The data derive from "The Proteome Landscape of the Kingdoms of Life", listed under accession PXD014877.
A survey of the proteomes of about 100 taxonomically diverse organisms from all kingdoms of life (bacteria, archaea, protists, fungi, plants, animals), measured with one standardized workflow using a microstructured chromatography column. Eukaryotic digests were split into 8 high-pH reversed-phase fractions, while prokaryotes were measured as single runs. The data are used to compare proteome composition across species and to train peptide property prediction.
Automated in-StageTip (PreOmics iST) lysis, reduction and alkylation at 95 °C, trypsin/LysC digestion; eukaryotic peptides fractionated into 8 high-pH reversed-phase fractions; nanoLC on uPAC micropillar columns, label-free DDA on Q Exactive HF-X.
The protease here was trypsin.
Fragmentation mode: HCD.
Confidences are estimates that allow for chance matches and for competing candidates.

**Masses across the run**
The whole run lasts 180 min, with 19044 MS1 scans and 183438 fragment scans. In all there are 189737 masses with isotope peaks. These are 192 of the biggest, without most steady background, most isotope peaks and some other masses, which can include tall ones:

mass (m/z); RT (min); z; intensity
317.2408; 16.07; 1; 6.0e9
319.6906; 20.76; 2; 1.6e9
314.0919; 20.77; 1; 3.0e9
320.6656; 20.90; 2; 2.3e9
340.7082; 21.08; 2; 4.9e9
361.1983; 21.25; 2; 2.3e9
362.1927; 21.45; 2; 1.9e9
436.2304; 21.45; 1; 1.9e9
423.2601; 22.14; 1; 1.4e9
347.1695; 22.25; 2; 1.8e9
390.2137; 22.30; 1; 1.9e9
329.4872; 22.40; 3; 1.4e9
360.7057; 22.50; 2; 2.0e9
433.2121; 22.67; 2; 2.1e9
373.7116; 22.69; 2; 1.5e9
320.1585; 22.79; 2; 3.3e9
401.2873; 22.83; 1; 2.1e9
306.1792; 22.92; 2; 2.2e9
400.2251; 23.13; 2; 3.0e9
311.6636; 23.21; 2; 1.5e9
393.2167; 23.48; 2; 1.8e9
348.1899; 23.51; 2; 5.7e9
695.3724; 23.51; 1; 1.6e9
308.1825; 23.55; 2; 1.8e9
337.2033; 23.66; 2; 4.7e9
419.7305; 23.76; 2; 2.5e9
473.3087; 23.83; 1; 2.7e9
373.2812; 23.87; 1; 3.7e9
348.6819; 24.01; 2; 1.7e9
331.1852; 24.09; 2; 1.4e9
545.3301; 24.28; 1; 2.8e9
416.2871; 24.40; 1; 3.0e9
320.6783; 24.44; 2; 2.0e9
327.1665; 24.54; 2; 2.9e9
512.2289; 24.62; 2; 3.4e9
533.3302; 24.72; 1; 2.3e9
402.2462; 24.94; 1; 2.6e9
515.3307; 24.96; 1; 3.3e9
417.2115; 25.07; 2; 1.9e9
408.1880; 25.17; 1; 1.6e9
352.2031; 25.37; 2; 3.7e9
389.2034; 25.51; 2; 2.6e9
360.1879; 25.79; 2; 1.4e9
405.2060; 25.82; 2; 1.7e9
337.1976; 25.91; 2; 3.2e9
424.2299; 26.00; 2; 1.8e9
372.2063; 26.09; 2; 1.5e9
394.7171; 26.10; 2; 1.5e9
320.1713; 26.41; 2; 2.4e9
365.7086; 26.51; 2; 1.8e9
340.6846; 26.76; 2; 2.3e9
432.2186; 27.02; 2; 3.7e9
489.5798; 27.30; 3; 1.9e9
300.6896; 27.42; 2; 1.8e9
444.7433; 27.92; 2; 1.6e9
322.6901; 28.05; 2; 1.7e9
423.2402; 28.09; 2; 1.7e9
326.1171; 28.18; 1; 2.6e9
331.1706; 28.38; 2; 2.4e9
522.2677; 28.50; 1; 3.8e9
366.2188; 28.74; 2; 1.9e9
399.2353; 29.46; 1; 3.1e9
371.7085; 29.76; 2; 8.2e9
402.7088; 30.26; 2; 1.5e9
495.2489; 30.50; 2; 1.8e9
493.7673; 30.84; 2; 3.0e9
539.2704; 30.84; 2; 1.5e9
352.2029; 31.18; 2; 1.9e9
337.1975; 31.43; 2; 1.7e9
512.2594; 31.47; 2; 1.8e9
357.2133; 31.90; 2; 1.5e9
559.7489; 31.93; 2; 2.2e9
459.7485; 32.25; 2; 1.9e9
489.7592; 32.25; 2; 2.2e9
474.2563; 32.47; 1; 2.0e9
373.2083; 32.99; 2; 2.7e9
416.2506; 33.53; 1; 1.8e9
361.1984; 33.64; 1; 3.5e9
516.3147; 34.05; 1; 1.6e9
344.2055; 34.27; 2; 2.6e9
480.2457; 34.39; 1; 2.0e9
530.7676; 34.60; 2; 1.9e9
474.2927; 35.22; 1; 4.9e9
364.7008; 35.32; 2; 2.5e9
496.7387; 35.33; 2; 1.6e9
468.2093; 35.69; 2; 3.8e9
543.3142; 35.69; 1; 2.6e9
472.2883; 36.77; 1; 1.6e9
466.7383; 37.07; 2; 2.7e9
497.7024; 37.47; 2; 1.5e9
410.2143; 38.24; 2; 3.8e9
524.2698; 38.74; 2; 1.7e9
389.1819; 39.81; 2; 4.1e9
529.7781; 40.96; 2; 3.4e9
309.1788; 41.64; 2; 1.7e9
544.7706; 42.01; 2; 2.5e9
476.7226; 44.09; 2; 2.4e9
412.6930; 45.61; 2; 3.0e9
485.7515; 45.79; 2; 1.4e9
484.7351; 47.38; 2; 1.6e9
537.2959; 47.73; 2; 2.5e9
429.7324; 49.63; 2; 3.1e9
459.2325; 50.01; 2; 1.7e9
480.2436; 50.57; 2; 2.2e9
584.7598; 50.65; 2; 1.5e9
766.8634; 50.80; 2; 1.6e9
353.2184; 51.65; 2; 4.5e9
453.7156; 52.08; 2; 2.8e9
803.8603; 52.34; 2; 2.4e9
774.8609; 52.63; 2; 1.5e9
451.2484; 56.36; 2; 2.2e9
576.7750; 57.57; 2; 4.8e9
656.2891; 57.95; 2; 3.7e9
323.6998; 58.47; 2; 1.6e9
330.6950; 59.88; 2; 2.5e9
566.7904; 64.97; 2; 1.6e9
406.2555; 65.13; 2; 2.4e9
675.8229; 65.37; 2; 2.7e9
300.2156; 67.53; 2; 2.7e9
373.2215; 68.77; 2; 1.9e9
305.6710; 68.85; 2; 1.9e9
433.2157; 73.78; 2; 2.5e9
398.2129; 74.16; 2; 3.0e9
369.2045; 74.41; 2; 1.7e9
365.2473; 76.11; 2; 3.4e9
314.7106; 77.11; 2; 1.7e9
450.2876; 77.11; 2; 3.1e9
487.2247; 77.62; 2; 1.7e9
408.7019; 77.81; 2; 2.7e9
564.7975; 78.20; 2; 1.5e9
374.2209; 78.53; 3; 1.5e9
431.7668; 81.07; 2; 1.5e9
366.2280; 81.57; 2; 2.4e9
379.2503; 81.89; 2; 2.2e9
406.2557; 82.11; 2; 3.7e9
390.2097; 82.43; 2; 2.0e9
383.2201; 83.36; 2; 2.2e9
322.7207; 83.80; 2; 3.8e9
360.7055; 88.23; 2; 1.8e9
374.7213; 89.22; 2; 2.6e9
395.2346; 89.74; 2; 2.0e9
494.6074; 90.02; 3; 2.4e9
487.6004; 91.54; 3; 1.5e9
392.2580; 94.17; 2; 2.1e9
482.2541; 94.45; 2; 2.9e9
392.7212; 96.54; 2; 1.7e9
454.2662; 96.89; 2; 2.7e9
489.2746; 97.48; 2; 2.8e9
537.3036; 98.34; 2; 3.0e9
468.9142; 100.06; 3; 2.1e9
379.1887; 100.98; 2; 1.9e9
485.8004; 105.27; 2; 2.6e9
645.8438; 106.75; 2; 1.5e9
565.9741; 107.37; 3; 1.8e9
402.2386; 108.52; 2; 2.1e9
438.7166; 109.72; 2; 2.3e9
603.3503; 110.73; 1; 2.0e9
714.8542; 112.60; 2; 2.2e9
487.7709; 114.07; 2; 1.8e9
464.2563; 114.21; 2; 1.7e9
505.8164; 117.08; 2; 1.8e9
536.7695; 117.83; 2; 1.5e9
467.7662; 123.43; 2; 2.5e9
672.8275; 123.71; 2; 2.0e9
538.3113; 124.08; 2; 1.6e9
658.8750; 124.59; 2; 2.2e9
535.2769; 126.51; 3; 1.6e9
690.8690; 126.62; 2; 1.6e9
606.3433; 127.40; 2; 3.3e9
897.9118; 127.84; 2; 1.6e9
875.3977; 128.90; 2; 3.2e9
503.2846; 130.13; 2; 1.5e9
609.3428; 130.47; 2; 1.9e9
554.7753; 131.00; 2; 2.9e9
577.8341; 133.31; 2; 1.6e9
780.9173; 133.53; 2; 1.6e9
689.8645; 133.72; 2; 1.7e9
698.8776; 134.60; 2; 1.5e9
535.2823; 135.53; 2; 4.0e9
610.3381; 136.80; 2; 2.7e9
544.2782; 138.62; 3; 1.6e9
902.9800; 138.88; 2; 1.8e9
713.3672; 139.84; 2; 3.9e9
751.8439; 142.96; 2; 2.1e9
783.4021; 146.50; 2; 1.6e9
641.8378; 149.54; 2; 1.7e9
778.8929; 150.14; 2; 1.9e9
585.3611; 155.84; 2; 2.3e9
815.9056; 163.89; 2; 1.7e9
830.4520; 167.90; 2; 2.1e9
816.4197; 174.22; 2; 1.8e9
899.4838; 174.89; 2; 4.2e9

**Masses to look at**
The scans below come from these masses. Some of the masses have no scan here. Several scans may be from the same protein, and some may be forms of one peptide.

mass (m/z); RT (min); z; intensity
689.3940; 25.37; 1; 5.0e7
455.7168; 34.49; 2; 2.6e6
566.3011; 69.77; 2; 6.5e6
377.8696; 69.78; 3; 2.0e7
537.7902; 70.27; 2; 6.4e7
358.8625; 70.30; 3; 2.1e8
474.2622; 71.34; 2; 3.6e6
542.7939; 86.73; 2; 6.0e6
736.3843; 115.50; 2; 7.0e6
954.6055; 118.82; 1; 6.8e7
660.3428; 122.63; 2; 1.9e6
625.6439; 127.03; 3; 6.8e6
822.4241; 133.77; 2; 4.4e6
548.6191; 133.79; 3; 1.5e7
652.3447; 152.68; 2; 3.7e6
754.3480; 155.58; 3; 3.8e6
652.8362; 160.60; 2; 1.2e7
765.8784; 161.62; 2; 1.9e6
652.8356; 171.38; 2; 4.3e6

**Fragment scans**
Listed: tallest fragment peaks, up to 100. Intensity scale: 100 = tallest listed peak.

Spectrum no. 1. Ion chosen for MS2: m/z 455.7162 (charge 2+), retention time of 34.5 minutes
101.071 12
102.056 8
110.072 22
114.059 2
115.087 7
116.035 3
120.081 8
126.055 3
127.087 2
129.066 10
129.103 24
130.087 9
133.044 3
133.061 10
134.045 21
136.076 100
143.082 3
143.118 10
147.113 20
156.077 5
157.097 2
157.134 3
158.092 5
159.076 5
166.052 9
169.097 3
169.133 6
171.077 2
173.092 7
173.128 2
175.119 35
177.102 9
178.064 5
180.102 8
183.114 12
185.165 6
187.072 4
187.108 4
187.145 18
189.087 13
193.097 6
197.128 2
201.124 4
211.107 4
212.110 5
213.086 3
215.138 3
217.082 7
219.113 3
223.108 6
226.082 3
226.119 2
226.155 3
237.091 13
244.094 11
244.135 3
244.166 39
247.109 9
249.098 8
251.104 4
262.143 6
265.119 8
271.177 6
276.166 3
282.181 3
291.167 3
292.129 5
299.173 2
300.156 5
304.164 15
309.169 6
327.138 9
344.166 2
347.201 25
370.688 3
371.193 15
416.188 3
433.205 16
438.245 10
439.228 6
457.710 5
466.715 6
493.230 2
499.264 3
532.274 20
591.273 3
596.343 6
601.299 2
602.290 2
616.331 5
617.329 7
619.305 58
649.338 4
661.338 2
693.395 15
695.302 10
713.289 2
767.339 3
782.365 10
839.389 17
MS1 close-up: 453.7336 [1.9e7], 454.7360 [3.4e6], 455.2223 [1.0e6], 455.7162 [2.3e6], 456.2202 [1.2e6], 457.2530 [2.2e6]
Candidate: AGYSVEER [0.99]
Explained peaks: 136.076 -> Y immonium, 619.305 -> y5, 175.119 -> y1, 532.274 -> y4, 839.389 -> y7, 433.205 -> y3, 304.164 -> y2, 101.071 -> a2, 129.066 -> b2, 782.365 -> y6, 102.056 -> E immonium, 158.092 -> y1-NH3, 292.129 -> b3, 601.299 -> y5-H2O

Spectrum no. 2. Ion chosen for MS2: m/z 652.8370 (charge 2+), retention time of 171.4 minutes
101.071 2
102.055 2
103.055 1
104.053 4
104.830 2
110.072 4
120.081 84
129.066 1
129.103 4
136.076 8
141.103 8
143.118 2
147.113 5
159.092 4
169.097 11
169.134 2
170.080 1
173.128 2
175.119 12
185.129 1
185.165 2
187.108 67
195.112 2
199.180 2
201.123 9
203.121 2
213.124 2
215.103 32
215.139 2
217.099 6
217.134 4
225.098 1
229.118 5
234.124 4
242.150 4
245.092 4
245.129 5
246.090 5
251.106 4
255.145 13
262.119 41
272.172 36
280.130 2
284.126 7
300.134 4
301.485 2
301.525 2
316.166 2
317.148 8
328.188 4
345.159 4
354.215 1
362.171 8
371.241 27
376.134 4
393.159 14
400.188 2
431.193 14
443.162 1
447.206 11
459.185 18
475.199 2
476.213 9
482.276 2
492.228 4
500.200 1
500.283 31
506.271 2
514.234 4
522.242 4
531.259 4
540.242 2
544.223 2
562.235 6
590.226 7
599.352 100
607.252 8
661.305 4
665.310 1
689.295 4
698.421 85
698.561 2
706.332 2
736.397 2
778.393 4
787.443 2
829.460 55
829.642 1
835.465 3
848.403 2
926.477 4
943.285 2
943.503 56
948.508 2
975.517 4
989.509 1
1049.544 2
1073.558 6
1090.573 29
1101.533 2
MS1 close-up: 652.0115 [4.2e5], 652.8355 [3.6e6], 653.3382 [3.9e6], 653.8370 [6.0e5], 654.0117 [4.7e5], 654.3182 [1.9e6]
Candidate: N[+0.9840]VFNMVVEVPR [0.95]
Explained peaks: 599.352 -> y5, 698.421 -> y6, 120.081 -> F immonium, 187.108 -> a2, 943.503 -> y8, 829.460 -> y7, 262.119 -> FN internal, 272.172 -> y2, 215.103 -> b2, 500.283 -> y4, 1090.573 -> y9, 371.241 -> y3, 459.185 -> b4-NH3, 393.159 -> FNM internal, 255.145 -> y2-NH3, 175.119 -> y1, 201.123 -> VE-CO internal, 476.213 -> b4, 607.252 -> b5, 362.171 -> b3, 590.226 -> b5-NH3, 229.118 -> VE internal, 246.090 -> NM internal, 345.159 -> NMV internal, 328.188 -> VVE internal, 926.477 -> y8-NH3, 234.124 -> FN-CO internal, 689.295 -> b6-NH3, 104.053 -> M immonium, 492.228 -> VFNM internal, 102.055 -> E immonium, 482.276 -> y4-H2O, 354.215 -> y3-NH3

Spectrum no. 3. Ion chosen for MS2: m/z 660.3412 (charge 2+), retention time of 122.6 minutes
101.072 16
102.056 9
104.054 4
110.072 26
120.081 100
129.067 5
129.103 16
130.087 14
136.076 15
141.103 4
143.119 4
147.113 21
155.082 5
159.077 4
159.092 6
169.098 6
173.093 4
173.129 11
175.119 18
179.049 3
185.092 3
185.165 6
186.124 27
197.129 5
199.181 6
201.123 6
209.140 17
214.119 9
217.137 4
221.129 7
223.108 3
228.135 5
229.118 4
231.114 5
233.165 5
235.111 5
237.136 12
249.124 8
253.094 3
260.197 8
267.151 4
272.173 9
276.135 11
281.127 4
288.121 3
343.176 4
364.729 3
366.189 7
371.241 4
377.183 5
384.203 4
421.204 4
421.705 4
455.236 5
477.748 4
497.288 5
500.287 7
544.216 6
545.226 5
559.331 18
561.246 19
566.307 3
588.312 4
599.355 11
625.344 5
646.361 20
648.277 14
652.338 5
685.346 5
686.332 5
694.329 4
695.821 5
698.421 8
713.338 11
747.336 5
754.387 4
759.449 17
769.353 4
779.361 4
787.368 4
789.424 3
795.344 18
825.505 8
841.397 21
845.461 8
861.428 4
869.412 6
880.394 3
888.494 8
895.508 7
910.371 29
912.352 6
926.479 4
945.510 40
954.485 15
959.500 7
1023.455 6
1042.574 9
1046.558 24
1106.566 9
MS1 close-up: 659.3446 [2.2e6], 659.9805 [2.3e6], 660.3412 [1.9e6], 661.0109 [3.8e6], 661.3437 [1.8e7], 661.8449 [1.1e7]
Against scan 2, the neutral mass is about 15.01 Da heavier. The peaks in common include scan 2's y1, y2, y3, y4, y5 and y6.
Candidate: NVFNM[+15.9949]VVEVPR [0.99]
Explained peaks: 120.081 -> F immonium, 186.124 -> a2, 175.119 -> y1, 599.355 -> y5, 272.173 -> y2, 1106.566 -> y9, 102.056 -> E immonium, 1042.574 -> y9-CH4SO, 214.119 -> b2, 698.421 -> y6, 845.461 -> y7, 500.287 -> y4, 959.500 -> y8, 895.508 -> y8-CH4SO, 104.054 -> M immonium, 371.241 -> y3, 343.176 -> b3-H2O

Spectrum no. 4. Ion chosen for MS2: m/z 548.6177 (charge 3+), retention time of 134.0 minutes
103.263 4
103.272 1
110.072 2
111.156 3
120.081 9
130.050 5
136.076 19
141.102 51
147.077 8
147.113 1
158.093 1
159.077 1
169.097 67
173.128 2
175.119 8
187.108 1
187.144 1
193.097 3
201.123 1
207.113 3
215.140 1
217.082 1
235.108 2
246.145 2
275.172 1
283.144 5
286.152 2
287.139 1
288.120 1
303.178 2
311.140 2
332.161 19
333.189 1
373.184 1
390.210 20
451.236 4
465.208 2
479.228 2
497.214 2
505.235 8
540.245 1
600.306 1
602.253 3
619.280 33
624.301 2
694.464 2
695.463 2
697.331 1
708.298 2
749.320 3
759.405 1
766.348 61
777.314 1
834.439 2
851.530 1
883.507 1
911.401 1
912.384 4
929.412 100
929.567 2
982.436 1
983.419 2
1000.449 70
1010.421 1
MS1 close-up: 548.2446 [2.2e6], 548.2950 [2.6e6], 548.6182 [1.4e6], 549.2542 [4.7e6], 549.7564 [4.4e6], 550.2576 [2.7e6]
Candidate: ISPFHDIPLYADAGK [0.60]
Explained peaks: 136.076 -> Y immonium, 120.081 -> F immonium, 110.072 -> H immonium, 173.128 -> a2, 624.301 -> y6, 834.439 -> y8, 201.123 -> b2, 147.113 -> y1, 187.108 -> y2-NH3, 697.331 -> b6, 275.172 -> y3, 600.306 -> y11++

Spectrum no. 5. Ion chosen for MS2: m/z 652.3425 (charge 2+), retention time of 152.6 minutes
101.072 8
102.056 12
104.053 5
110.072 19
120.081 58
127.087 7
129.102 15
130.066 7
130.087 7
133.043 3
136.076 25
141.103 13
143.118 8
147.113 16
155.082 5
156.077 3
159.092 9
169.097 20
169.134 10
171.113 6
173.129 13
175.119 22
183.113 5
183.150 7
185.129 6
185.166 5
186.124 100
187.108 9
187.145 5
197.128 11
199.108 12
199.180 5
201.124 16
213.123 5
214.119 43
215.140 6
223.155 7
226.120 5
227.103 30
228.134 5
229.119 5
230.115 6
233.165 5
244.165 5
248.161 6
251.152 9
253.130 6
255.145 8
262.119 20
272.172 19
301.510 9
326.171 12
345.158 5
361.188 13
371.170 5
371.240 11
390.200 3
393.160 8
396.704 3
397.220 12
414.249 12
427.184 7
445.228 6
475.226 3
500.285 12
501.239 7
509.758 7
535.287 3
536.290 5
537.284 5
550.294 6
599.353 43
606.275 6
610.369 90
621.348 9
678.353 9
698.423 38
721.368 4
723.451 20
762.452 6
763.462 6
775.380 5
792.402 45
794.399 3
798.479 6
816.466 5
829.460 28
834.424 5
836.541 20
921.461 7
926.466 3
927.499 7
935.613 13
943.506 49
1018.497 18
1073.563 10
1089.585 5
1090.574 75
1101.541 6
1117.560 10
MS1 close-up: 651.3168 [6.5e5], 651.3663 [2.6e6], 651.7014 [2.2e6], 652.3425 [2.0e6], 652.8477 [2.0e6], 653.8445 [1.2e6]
Against scan 2, the neutral mass is about 0.99 Da lighter. Recurring here: that scan's y2, y3, y4, y5, y6, y7, y8 and y9. Shifted by that mass: scan 2's b2 to 214.119, b3 to 361.188, b4 to 475.226, b5 to 606.275.
Candidate: NVFNMVVEVPR [0.99]
Explained peaks: 186.124 -> a2, 1090.574 -> y9, 120.081 -> F immonium, 943.506 -> y8, 214.119 -> b2, 599.353 -> y5, 698.423 -> y6, 829.460 -> y7, 175.119 -> y1, 262.119 -> FN internal, 272.172 -> y2, 201.124 -> VE-CO internal, 361.188 -> b3, 500.285 -> y4, 102.056 -> E immonium, 326.171 -> EVP internal, 371.240 -> y3, 197.128 -> VP internal, 169.134 -> VP-CO internal, 255.145 -> y2-NH3, 393.160 -> FNM internal, 606.275 -> b5, 229.119 -> VE internal, 104.053 -> M immonium, 345.158 -> NMV internal, 475.226 -> b4

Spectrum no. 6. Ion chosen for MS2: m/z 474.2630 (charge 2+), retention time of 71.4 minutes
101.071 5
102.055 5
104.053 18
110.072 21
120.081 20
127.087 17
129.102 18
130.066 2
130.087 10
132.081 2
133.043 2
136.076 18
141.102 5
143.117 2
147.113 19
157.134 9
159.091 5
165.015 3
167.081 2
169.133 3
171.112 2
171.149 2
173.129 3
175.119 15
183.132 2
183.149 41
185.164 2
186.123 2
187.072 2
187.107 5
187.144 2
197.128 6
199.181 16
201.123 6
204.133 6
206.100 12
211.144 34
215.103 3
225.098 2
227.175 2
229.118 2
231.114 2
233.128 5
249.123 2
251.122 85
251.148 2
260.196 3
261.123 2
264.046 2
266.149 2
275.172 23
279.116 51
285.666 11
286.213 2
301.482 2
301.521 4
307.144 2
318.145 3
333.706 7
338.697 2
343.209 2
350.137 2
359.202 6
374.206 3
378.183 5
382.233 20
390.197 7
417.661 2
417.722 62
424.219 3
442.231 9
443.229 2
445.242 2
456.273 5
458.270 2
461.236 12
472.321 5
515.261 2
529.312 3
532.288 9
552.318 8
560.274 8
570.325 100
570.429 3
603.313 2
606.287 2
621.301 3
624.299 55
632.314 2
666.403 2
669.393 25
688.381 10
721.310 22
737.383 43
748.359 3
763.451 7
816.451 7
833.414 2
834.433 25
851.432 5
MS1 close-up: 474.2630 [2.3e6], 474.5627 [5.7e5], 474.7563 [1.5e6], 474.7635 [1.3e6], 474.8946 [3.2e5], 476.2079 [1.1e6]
Candidate: IPLYADAGK [0.99]
Explained peaks: 417.722 -> y8++, 624.299 -> y6, 737.383 -> y7, 183.149 -> a2, 211.144 -> b2, 834.433 -> y8, 275.172 -> y3, 147.113 -> y1, 129.102 -> y1-H2O, 136.076 -> Y immonium, 461.236 -> y5, 130.087 -> y1-NH3, 560.274 -> PLYAD internal, 390.197 -> y4, 204.133 -> y2, 187.107 -> y2-NH3, 374.206 -> PLY internal, 186.123 -> y2-H2O, 445.242 -> PLYA internal, 606.287 -> y6-H2O, 443.229 -> y5-H2O, 350.137 -> YAD internal

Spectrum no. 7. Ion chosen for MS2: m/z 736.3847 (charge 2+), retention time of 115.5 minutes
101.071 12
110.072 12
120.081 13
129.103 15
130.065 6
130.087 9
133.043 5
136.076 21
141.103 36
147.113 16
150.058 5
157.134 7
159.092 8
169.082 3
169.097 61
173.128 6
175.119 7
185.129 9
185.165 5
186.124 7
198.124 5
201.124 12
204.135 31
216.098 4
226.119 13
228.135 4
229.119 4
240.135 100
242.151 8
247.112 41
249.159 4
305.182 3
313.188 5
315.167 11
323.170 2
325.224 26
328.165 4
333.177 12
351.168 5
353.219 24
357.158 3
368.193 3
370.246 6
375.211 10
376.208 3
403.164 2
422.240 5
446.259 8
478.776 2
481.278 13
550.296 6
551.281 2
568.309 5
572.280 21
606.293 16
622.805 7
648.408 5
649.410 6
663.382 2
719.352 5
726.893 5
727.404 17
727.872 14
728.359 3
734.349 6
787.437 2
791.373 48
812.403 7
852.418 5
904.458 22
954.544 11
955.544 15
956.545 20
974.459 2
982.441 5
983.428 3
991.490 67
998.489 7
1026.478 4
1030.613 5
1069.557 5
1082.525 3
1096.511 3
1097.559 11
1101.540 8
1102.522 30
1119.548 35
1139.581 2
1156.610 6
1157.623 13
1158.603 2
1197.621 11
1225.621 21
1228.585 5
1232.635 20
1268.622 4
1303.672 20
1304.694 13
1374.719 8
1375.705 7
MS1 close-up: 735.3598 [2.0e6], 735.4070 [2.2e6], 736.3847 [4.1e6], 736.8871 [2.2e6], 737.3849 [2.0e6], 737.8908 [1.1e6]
Candidate: PAALQSLGQC[+57.0215]LEGK [0.99]
Explained peaks: 240.135 -> b3, 991.490 -> y9, 169.097 -> b2, 791.373 -> y7, 141.103 -> a2, 1119.548 -> y10, 204.135 -> y2, 1102.522 -> y10-NH3, 325.224 -> a4, 353.219 -> b4, 904.458 -> y8, 1232.635 -> y11, 1303.672 -> y12, 147.113 -> y1, 606.293 -> y5, 129.103 -> y1-H2O, 727.872 -> parent-NH3++, 481.278 -> b5, 101.071 -> Q immonium, 201.124 -> SL internal, 333.177 -> y3, 315.167 -> y3-H2O, 130.087 -> y1-NH3, 185.129 -> AL internal, 446.259 -> y4, 1101.540 -> y10-H2O, 242.151 -> LQ internal, 1374.719 -> y13, 186.124 -> y2-H2O, 157.134 -> AL-CO internal, 173.128 -> SL-CO internal, 734.349 -> y6, 550.296 -> b6-H2O, 568.309 -> b6, 133.043 -> C(cam) immonium, 313.188 -> ALQ internal, 216.098 -> QS internal, 1268.622 -> b12, 1139.581 -> b11, 663.382 -> b7-H2O, 974.459 -> y9-NH3, 551.281 -> b6-NH3, 403.164 -> C[+57.0215]LE internal

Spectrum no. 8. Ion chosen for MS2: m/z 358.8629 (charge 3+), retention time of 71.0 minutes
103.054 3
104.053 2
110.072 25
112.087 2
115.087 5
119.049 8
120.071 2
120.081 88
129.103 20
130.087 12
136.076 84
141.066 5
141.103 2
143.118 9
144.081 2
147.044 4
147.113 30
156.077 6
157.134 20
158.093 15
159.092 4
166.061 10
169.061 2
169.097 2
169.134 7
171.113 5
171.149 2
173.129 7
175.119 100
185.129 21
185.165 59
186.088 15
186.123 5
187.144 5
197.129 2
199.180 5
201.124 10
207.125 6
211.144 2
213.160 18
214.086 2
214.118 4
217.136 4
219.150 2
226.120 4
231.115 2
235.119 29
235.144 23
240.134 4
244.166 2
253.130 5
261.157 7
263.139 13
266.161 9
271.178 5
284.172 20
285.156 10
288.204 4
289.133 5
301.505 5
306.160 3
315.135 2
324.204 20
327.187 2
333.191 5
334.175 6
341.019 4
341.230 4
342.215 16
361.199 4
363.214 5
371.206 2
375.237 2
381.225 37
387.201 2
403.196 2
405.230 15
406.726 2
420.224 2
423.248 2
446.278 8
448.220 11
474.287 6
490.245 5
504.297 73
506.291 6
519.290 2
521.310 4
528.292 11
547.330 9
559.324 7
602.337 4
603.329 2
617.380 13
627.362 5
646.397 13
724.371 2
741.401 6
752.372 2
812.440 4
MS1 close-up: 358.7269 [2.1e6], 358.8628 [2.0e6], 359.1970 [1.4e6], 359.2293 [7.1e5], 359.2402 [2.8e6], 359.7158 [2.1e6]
Candidate: YVANVFPHK [0.99]
Explained peaks: 120.081 -> F immonium, 136.076 -> Y immonium, 381.225 -> y3, 147.113 -> y1, 110.072 -> H immonium, 235.144 -> a2, 129.103 -> y1-H2O, 284.172 -> y2, 263.139 -> b2, 130.087 -> y1-NH3, 448.220 -> b4, 528.292 -> y4, 285.156 -> VAN internal, 266.161 -> y2-H2O, 334.175 -> b3, 741.401 -> y6, 363.214 -> y3-H2O, 627.362 -> y5, 812.440 -> y7, 406.726 -> y7++, 371.206 -> y6++, 724.371 -> y6-NH3, 420.224 -> a4

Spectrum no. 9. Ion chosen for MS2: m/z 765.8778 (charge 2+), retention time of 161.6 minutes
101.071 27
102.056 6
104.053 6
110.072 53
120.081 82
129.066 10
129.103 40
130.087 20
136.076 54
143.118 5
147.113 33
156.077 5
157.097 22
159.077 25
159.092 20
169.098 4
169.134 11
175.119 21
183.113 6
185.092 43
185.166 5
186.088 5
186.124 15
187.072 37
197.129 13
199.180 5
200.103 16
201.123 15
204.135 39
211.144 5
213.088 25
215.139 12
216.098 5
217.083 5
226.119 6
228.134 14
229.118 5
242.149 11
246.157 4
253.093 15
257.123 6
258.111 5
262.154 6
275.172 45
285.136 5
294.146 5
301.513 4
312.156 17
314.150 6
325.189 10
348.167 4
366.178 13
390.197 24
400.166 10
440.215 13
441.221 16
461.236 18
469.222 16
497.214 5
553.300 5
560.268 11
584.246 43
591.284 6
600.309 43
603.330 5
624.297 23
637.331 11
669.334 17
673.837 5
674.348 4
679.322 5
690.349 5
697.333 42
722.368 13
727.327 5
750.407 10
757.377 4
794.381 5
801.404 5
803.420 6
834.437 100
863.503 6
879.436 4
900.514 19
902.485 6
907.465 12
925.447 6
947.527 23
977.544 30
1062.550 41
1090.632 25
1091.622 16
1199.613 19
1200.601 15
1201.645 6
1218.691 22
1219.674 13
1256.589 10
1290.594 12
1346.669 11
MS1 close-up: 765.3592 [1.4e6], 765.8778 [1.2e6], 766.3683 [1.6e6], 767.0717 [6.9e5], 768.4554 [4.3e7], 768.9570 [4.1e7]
Compared with scan 6, this peptide measures about 583.23 Da heavier. Shared peaks include scan 6's y1, y2, y3, y4, y5, y6 and y8. Moved by the same mass: that scan's b2 to 794.381 (b7 here).
Candidate: SPFHDIPLYADAGK [0.90]
Explained peaks: 834.437 -> y8, 120.081 -> F immonium, 136.076 -> Y immonium, 110.072 -> H immonium, 275.172 -> y3, 584.246 -> b5, 600.309 -> y11++, 185.092 -> b2, 697.333 -> b6, 1062.550 -> y10, 129.103 -> y1-H2O, 204.135 -> y2, 187.072 -> AD internal, 147.113 -> y1, 101.071 -> AG-CO internal, 159.077 -> AD-CO internal, 390.197 -> y4, 947.527 -> y9, 624.297 -> y6, 157.097 -> a2, 130.087 -> y1-NH3, 1199.613 -> y11, 461.236 -> y5, 669.334 -> a6, 469.222 -> b4, 441.221 -> a4, 201.123 -> DI-CO internal, 186.124 -> y2-H2O, 253.093 -> HD internal, 366.178 -> HDI internal, 722.368 -> y13++, 907.465 -> b8, 1346.669 -> y12, 560.268 -> PLYAD internal, 129.066 -> AG internal, 1256.589 -> b11, 314.150 -> b3-H2O, 258.111 -> ADA internal, 497.214 -> PFHD internal, 794.381 -> b7, 285.136 -> FH internal, 679.322 -> b6-H2O, 673.837 -> y12++, 211.144 -> IP internal, 229.118 -> DI internal, 757.377 -> parent-NH3++

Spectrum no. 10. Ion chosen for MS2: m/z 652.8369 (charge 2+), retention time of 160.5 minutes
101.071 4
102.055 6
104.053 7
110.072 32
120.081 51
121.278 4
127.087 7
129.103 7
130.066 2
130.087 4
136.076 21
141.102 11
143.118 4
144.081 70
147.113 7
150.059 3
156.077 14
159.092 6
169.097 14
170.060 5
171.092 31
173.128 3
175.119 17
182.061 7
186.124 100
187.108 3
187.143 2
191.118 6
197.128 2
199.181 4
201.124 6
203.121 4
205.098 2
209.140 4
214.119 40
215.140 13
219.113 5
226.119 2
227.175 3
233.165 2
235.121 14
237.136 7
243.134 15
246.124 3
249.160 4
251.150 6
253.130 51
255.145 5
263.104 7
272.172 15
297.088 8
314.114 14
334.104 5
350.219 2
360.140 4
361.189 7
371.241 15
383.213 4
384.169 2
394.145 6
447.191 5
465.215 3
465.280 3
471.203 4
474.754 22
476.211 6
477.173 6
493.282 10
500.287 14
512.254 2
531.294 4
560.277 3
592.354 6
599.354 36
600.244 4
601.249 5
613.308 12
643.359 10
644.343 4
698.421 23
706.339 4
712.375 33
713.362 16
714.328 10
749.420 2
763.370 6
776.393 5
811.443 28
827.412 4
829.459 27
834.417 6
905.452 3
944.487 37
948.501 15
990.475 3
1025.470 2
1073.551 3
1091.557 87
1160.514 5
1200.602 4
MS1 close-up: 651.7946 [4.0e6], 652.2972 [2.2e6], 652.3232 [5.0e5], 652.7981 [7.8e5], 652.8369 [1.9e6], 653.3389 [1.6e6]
The same precursor as scan 2, but 11 min earlier. A modification may sit on another residue here, which would move the fragments between the two sites. Recurring here: scan 2's b4, y1, y2, y3, y4, y5, y6 and y7.
Candidate: NVFN[+0.9840]MVVEVPR [0.99]
Explained peaks: 186.124 -> a2, 1091.557 -> y9, 120.081 -> F immonium, 214.119 -> b2, 944.487 -> y8, 599.354 -> y5, 811.443 -> y7-H2O, 829.459 -> y7, 698.421 -> y6, 175.119 -> y1, 371.241 -> y3, 272.172 -> y2, 500.287 -> y4, 104.053 -> M immonium, 361.189 -> b3, 263.104 -> FN[+0.9840] internal, 476.211 -> b4, 102.055 -> E immonium, 394.145 -> FN[+0.9840]M internal, 255.145 -> y2-NH3, 1073.551 -> y9-H2O, 197.128 -> VP internal

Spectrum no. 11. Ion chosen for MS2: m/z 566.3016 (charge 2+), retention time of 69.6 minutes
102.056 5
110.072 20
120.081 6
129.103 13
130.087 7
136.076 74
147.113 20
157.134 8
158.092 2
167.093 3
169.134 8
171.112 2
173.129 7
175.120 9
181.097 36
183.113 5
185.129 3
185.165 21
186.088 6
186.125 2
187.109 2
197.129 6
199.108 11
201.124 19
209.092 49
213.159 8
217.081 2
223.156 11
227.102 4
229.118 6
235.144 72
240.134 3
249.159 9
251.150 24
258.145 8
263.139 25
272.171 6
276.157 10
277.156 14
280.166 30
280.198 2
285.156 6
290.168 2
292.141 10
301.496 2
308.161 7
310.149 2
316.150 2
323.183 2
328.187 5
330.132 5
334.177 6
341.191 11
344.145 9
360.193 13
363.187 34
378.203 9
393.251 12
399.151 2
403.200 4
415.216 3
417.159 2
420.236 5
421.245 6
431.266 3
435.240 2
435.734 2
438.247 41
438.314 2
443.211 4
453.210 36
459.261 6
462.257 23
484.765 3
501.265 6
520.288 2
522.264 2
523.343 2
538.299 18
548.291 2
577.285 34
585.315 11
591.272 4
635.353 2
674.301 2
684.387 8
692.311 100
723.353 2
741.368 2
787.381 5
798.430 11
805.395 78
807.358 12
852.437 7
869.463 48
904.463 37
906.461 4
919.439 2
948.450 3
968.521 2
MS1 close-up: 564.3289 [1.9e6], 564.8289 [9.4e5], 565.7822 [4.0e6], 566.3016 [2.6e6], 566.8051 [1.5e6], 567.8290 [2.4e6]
Compared with scan 8, the neutral mass is about 57.02 Da heavier. Shared peaks include scan 8's b2, b3 and y1. Shifted by that mass: scan 8's y2 to 341.191, y3 to 438.247, y4 to 585.315, y5 to 684.387, y6 to 798.430.
Candidate: YVANVFPH[+57.0215]K [0.90]
Explained peaks: 136.076 -> Y immonium, 235.144 -> a2, 869.463 -> y7, 438.247 -> y3, 263.139 -> b2, 110.072 -> H immonium, 147.113 -> y1, 129.103 -> y1-H2O, 798.430 -> y6, 341.191 -> y2, 585.315 -> y4, 684.387 -> y5, 130.087 -> y1-NH3, 852.437 -> y7-NH3, 120.081 -> F immonium, 334.177 -> b3, 285.156 -> VAN internal, 420.236 -> y3-H2O, 484.765 -> y8++, 323.183 -> y2-H2O, 435.240 -> y7++, 968.521 -> y8

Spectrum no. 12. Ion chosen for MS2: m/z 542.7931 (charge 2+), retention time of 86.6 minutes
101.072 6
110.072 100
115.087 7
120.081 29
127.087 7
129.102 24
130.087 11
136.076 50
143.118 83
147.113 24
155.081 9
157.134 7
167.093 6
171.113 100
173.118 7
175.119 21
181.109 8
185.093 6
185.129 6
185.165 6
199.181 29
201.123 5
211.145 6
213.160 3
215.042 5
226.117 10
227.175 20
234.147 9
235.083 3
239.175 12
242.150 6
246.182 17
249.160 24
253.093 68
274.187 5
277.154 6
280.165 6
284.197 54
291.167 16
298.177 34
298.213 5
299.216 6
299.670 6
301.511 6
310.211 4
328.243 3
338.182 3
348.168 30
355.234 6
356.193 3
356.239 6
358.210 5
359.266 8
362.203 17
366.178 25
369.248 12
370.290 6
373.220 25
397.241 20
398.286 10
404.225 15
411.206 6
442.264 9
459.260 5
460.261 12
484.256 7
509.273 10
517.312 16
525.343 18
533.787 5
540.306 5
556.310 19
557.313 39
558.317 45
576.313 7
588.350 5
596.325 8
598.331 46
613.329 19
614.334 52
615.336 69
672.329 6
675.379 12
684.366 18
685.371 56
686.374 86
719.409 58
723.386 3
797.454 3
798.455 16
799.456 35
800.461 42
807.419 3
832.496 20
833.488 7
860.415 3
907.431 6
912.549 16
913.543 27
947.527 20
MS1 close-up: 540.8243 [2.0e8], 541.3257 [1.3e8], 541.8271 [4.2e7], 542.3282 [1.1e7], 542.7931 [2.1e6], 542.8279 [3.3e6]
Candidate: HDIPLFAGSK [0.99]
Explained peaks: 110.072 -> H immonium, 253.093 -> b2, 719.409 -> y7, 348.168 -> b3-H2O, 120.081 -> F immonium, 366.178 -> b3, 129.102 -> y1-H2O, 147.113 -> y1, 947.527 -> y9, 832.496 -> y8, 362.203 -> y4, 291.167 -> y3, 130.087 -> y1-NH3, 509.273 -> y5, 234.147 -> y2, 576.313 -> b5, 358.210 -> PLF internal, 533.787 -> parent-H2O++, 338.182 -> a3, 723.386 -> b6, 235.083 -> b2-H2O

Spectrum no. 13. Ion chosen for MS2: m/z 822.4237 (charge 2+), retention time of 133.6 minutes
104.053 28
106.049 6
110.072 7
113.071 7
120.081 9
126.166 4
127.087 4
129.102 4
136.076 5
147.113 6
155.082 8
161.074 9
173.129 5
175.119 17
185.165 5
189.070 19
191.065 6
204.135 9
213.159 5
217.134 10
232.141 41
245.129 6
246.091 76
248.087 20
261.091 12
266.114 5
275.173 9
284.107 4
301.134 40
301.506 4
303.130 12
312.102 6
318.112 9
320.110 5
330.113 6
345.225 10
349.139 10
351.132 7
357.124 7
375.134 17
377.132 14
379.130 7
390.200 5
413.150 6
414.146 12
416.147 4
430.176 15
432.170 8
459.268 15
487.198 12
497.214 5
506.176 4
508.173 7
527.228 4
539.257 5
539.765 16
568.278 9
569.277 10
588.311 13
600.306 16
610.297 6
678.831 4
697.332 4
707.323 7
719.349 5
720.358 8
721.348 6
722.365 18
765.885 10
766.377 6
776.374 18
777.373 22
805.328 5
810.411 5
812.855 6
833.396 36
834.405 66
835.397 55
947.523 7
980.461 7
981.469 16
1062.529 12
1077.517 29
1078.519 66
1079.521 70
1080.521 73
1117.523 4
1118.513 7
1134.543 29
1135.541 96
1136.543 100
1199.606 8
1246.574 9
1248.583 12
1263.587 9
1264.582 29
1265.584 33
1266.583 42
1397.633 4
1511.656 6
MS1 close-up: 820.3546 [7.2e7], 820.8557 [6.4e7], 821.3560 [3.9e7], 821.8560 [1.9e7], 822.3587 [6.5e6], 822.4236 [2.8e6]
Compared with scan 9, the neutral mass is about 113.09 Da heavier. The peaks in common include that scan's y1, y2, y3, y4, y9, y11, y11++ and y13++. Moved by the same mass: scan 9's b5 to 697.332 (b6 here), b6 to 810.411 (b7 here).
Candidate: ISPFHDIPLYADAGK [0.90]
Explained peaks: 722.365 -> y13++, 600.306 -> y11++, 765.885 -> y14++, 204.135 -> y2, 275.173 -> y3, 120.081 -> F immonium, 720.358 -> y7-NH3, 1199.606 -> y11, 947.523 -> y9, 110.072 -> H immonium, 147.113 -> y1, 136.076 -> Y immonium, 810.411 -> b7, 390.200 -> y4, 173.129 -> a2, 697.332 -> b6, 129.102 -> y1-H2O

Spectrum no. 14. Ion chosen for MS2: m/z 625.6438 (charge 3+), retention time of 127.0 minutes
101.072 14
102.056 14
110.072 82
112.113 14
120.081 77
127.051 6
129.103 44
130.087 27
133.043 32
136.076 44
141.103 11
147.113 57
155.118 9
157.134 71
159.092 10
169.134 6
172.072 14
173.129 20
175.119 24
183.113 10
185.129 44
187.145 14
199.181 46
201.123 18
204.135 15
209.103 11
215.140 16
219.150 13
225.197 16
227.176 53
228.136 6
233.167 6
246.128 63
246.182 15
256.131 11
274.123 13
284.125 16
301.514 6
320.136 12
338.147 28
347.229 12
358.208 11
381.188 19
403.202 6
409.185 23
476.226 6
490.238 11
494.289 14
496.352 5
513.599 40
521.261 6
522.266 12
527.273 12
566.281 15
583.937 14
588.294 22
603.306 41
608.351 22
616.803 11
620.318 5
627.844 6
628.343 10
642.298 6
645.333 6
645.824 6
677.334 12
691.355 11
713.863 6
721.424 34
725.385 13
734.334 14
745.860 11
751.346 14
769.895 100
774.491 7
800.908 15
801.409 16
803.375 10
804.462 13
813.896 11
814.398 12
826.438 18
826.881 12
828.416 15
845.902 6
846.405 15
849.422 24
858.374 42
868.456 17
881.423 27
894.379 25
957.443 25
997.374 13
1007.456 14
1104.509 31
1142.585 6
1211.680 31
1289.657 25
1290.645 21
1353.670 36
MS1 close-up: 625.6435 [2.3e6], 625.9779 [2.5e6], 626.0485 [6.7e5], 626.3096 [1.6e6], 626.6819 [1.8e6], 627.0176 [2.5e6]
Candidate: LAEAHPDC[+57.0215]LM[+15.9949]LNFTVK [0.99]
Explained peaks: 110.072 -> H immonium, 120.081 -> F immonium, 157.134 -> a2, 147.113 -> y1, 129.103 -> y1-H2O, 185.129 -> b2, 1353.670 -> y11, 721.424 -> y6, 133.043 -> C(cam) immonium, 338.147 -> EAH internal, 130.087 -> y1-NH3, 881.423 -> y15++, 894.379 -> b8, 1289.657 -> y11-CH4SO, 849.422 -> y15-CH4SO++, 409.185 -> AEAH internal, 608.351 -> y5, 868.456 -> y7, 246.182 -> y2, 1007.456 -> b9, 102.056 -> E immonium, 494.289 -> y4, 734.334 -> b7, 804.462 -> y7-CH4SO, 814.398 -> y14-CH4SO++ iso1, 347.229 -> y3, 677.334 -> y11++, 522.266 -> b5, 320.136 -> EAH-H2O internal, 813.896 -> y14-CH4SO++, 745.860 -> y12++, 845.902 -> y14++, 645.333 -> y11-CH4SO++, 713.863 -> y12-CH4SO++

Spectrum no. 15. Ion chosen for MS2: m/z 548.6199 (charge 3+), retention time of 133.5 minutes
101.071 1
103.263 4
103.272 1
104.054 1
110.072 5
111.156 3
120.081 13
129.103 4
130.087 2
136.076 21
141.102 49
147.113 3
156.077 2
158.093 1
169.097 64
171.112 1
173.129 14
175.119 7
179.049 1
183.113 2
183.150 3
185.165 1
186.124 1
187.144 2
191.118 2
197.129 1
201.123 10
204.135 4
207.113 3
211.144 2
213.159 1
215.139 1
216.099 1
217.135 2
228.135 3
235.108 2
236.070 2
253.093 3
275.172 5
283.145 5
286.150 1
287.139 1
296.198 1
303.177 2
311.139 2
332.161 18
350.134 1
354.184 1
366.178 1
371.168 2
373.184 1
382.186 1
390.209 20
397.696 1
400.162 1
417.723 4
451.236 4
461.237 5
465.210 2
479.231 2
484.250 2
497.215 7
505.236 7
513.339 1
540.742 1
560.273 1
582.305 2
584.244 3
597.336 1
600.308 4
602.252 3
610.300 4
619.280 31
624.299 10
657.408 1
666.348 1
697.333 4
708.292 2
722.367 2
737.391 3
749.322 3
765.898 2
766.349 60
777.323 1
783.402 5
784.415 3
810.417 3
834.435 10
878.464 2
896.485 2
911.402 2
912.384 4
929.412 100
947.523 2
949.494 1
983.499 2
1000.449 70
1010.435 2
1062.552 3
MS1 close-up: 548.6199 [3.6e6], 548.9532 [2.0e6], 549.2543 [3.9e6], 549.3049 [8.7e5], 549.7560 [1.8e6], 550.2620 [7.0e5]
The same neutral mass as scan 13, at another charge and at about the same time. The peaks in common include scan 13's b6, b7, y1, y2, y3, y9, y11++ and y13++.
Candidate: ISPFHDIPLYADAGK [0.99]
Explained peaks: 136.076 -> Y immonium, 173.129 -> a2, 120.081 -> F immonium, 834.435 -> y8, 624.299 -> y6, 201.123 -> b2, 275.172 -> y3, 110.072 -> H immonium, 461.237 -> y5, 600.308 -> y11++, 129.103 -> y1-H2O, 697.333 -> b6, 204.135 -> y2, 417.723 -> y8++, 147.113 -> y1, 737.391 -> y7, 1062.552 -> y10, 810.417 -> b7, 130.087 -> y1-NH3, 722.367 -> y13++, 947.523 -> y9, 582.305 -> b5, 183.113 -> b2-H2O, 186.124 -> y2-H2O

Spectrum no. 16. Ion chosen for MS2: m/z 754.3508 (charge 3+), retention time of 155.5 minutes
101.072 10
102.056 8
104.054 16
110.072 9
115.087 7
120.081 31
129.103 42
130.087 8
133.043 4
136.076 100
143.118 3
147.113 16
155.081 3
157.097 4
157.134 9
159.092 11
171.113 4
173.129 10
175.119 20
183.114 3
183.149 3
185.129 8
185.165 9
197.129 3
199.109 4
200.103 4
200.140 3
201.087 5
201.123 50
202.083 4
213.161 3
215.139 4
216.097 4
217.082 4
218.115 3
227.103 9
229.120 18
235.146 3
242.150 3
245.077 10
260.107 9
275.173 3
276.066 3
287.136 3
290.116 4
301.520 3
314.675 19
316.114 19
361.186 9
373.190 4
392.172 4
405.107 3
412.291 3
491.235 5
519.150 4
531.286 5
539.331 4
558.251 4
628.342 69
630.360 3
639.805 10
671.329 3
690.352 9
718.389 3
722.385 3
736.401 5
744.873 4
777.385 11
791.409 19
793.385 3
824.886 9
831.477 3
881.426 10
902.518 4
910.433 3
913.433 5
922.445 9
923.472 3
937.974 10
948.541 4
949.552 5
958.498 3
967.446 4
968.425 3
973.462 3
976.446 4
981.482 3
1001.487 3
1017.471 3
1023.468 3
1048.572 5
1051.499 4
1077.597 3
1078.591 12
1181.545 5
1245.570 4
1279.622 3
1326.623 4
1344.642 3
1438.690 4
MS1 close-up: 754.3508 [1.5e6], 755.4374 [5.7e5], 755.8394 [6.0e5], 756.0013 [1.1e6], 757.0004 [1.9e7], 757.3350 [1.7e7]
Candidate: DLYANIVM[+15.9949]SGGTTMYPGIADR [0.90]
Explained peaks: 136.076 -> Y immonium, 628.342 -> y6, 201.123 -> a2, 175.119 -> y1, 791.409 -> y7, 314.675 -> y6++, 229.120 -> b2, 104.054 -> M immonium, 185.165 -> IV-CO internal, 157.134 -> IA-CO internal, 922.445 -> y8, 361.186 -> y3, 690.352 -> b6, 185.129 -> IA internal, 531.286 -> y5, 1181.545 -> y11, 216.097 -> GGT internal, 171.113 -> GI internal, 202.083 -> SGG internal, 155.081 -> PG internal, 1023.468 -> b9, 242.150 -> GIA internal, 143.118 -> GI-CO internal, 213.161 -> IV internal
Likely also present: DEALELINGYIQK/2 at m/z 753.40, with 147.113 -> y1, 245.077 -> b2, 275.173 -> y2, 316.114 -> b3, 671.329 -> b6, 722.385 -> y6, 1077.597 -> y9

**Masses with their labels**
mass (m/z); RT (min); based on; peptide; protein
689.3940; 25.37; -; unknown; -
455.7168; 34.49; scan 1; AGYSVEER; PPA1
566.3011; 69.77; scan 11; YVANVFPH[+57.0215]K; PPA1
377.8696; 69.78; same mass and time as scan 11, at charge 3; YVANVFPH[+57.0215]K; PPA1
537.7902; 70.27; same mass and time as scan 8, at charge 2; YVANVFPHK; PPA1
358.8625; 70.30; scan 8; YVANVFPHK; PPA1
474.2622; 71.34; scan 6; IPLYADAGK; PPA1
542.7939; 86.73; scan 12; HDIPLFAGSK; a variant or close relative of PPA1
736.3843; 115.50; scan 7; PAALQSLGQC[+57.0215]LEGK; NACHT, LRR and PYD domains-containing protein 3 (I6LPK9)
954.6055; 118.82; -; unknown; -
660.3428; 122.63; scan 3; NVFNM[+15.9949]VVEVPR; PPA1
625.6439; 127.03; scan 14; LAEAHPDC[+57.0215]LM[+15.9949]LNFTVK; NELFCD
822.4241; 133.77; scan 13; ISPFHDIPLYADAGK; PPA1
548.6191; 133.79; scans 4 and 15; ISPFHDIPLYADAGK; PPA1
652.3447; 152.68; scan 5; NVFNMVVEVPR; PPA1
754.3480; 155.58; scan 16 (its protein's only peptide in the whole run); DLYANIVM[+15.9949]SGGTTMYPGIADR; Act87E (or a close relative) (rests on one peptide)
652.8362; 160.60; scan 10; NVFN[+0.9840]MVVEVPR; PPA1
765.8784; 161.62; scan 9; SPFHDIPLYADAGK; PPA1
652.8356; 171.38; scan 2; N[+0.9840]VFNMVVEVPR; PPA1

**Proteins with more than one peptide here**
- Scans 1, 2, 3, 5, 6, 8, 9, 10, 11, 12, 13 and 15: 7 peptides of inorganic diphosphatase (PPA1, A0A8V0ZE88) or of its close relatives. Scan 4 may belong here too.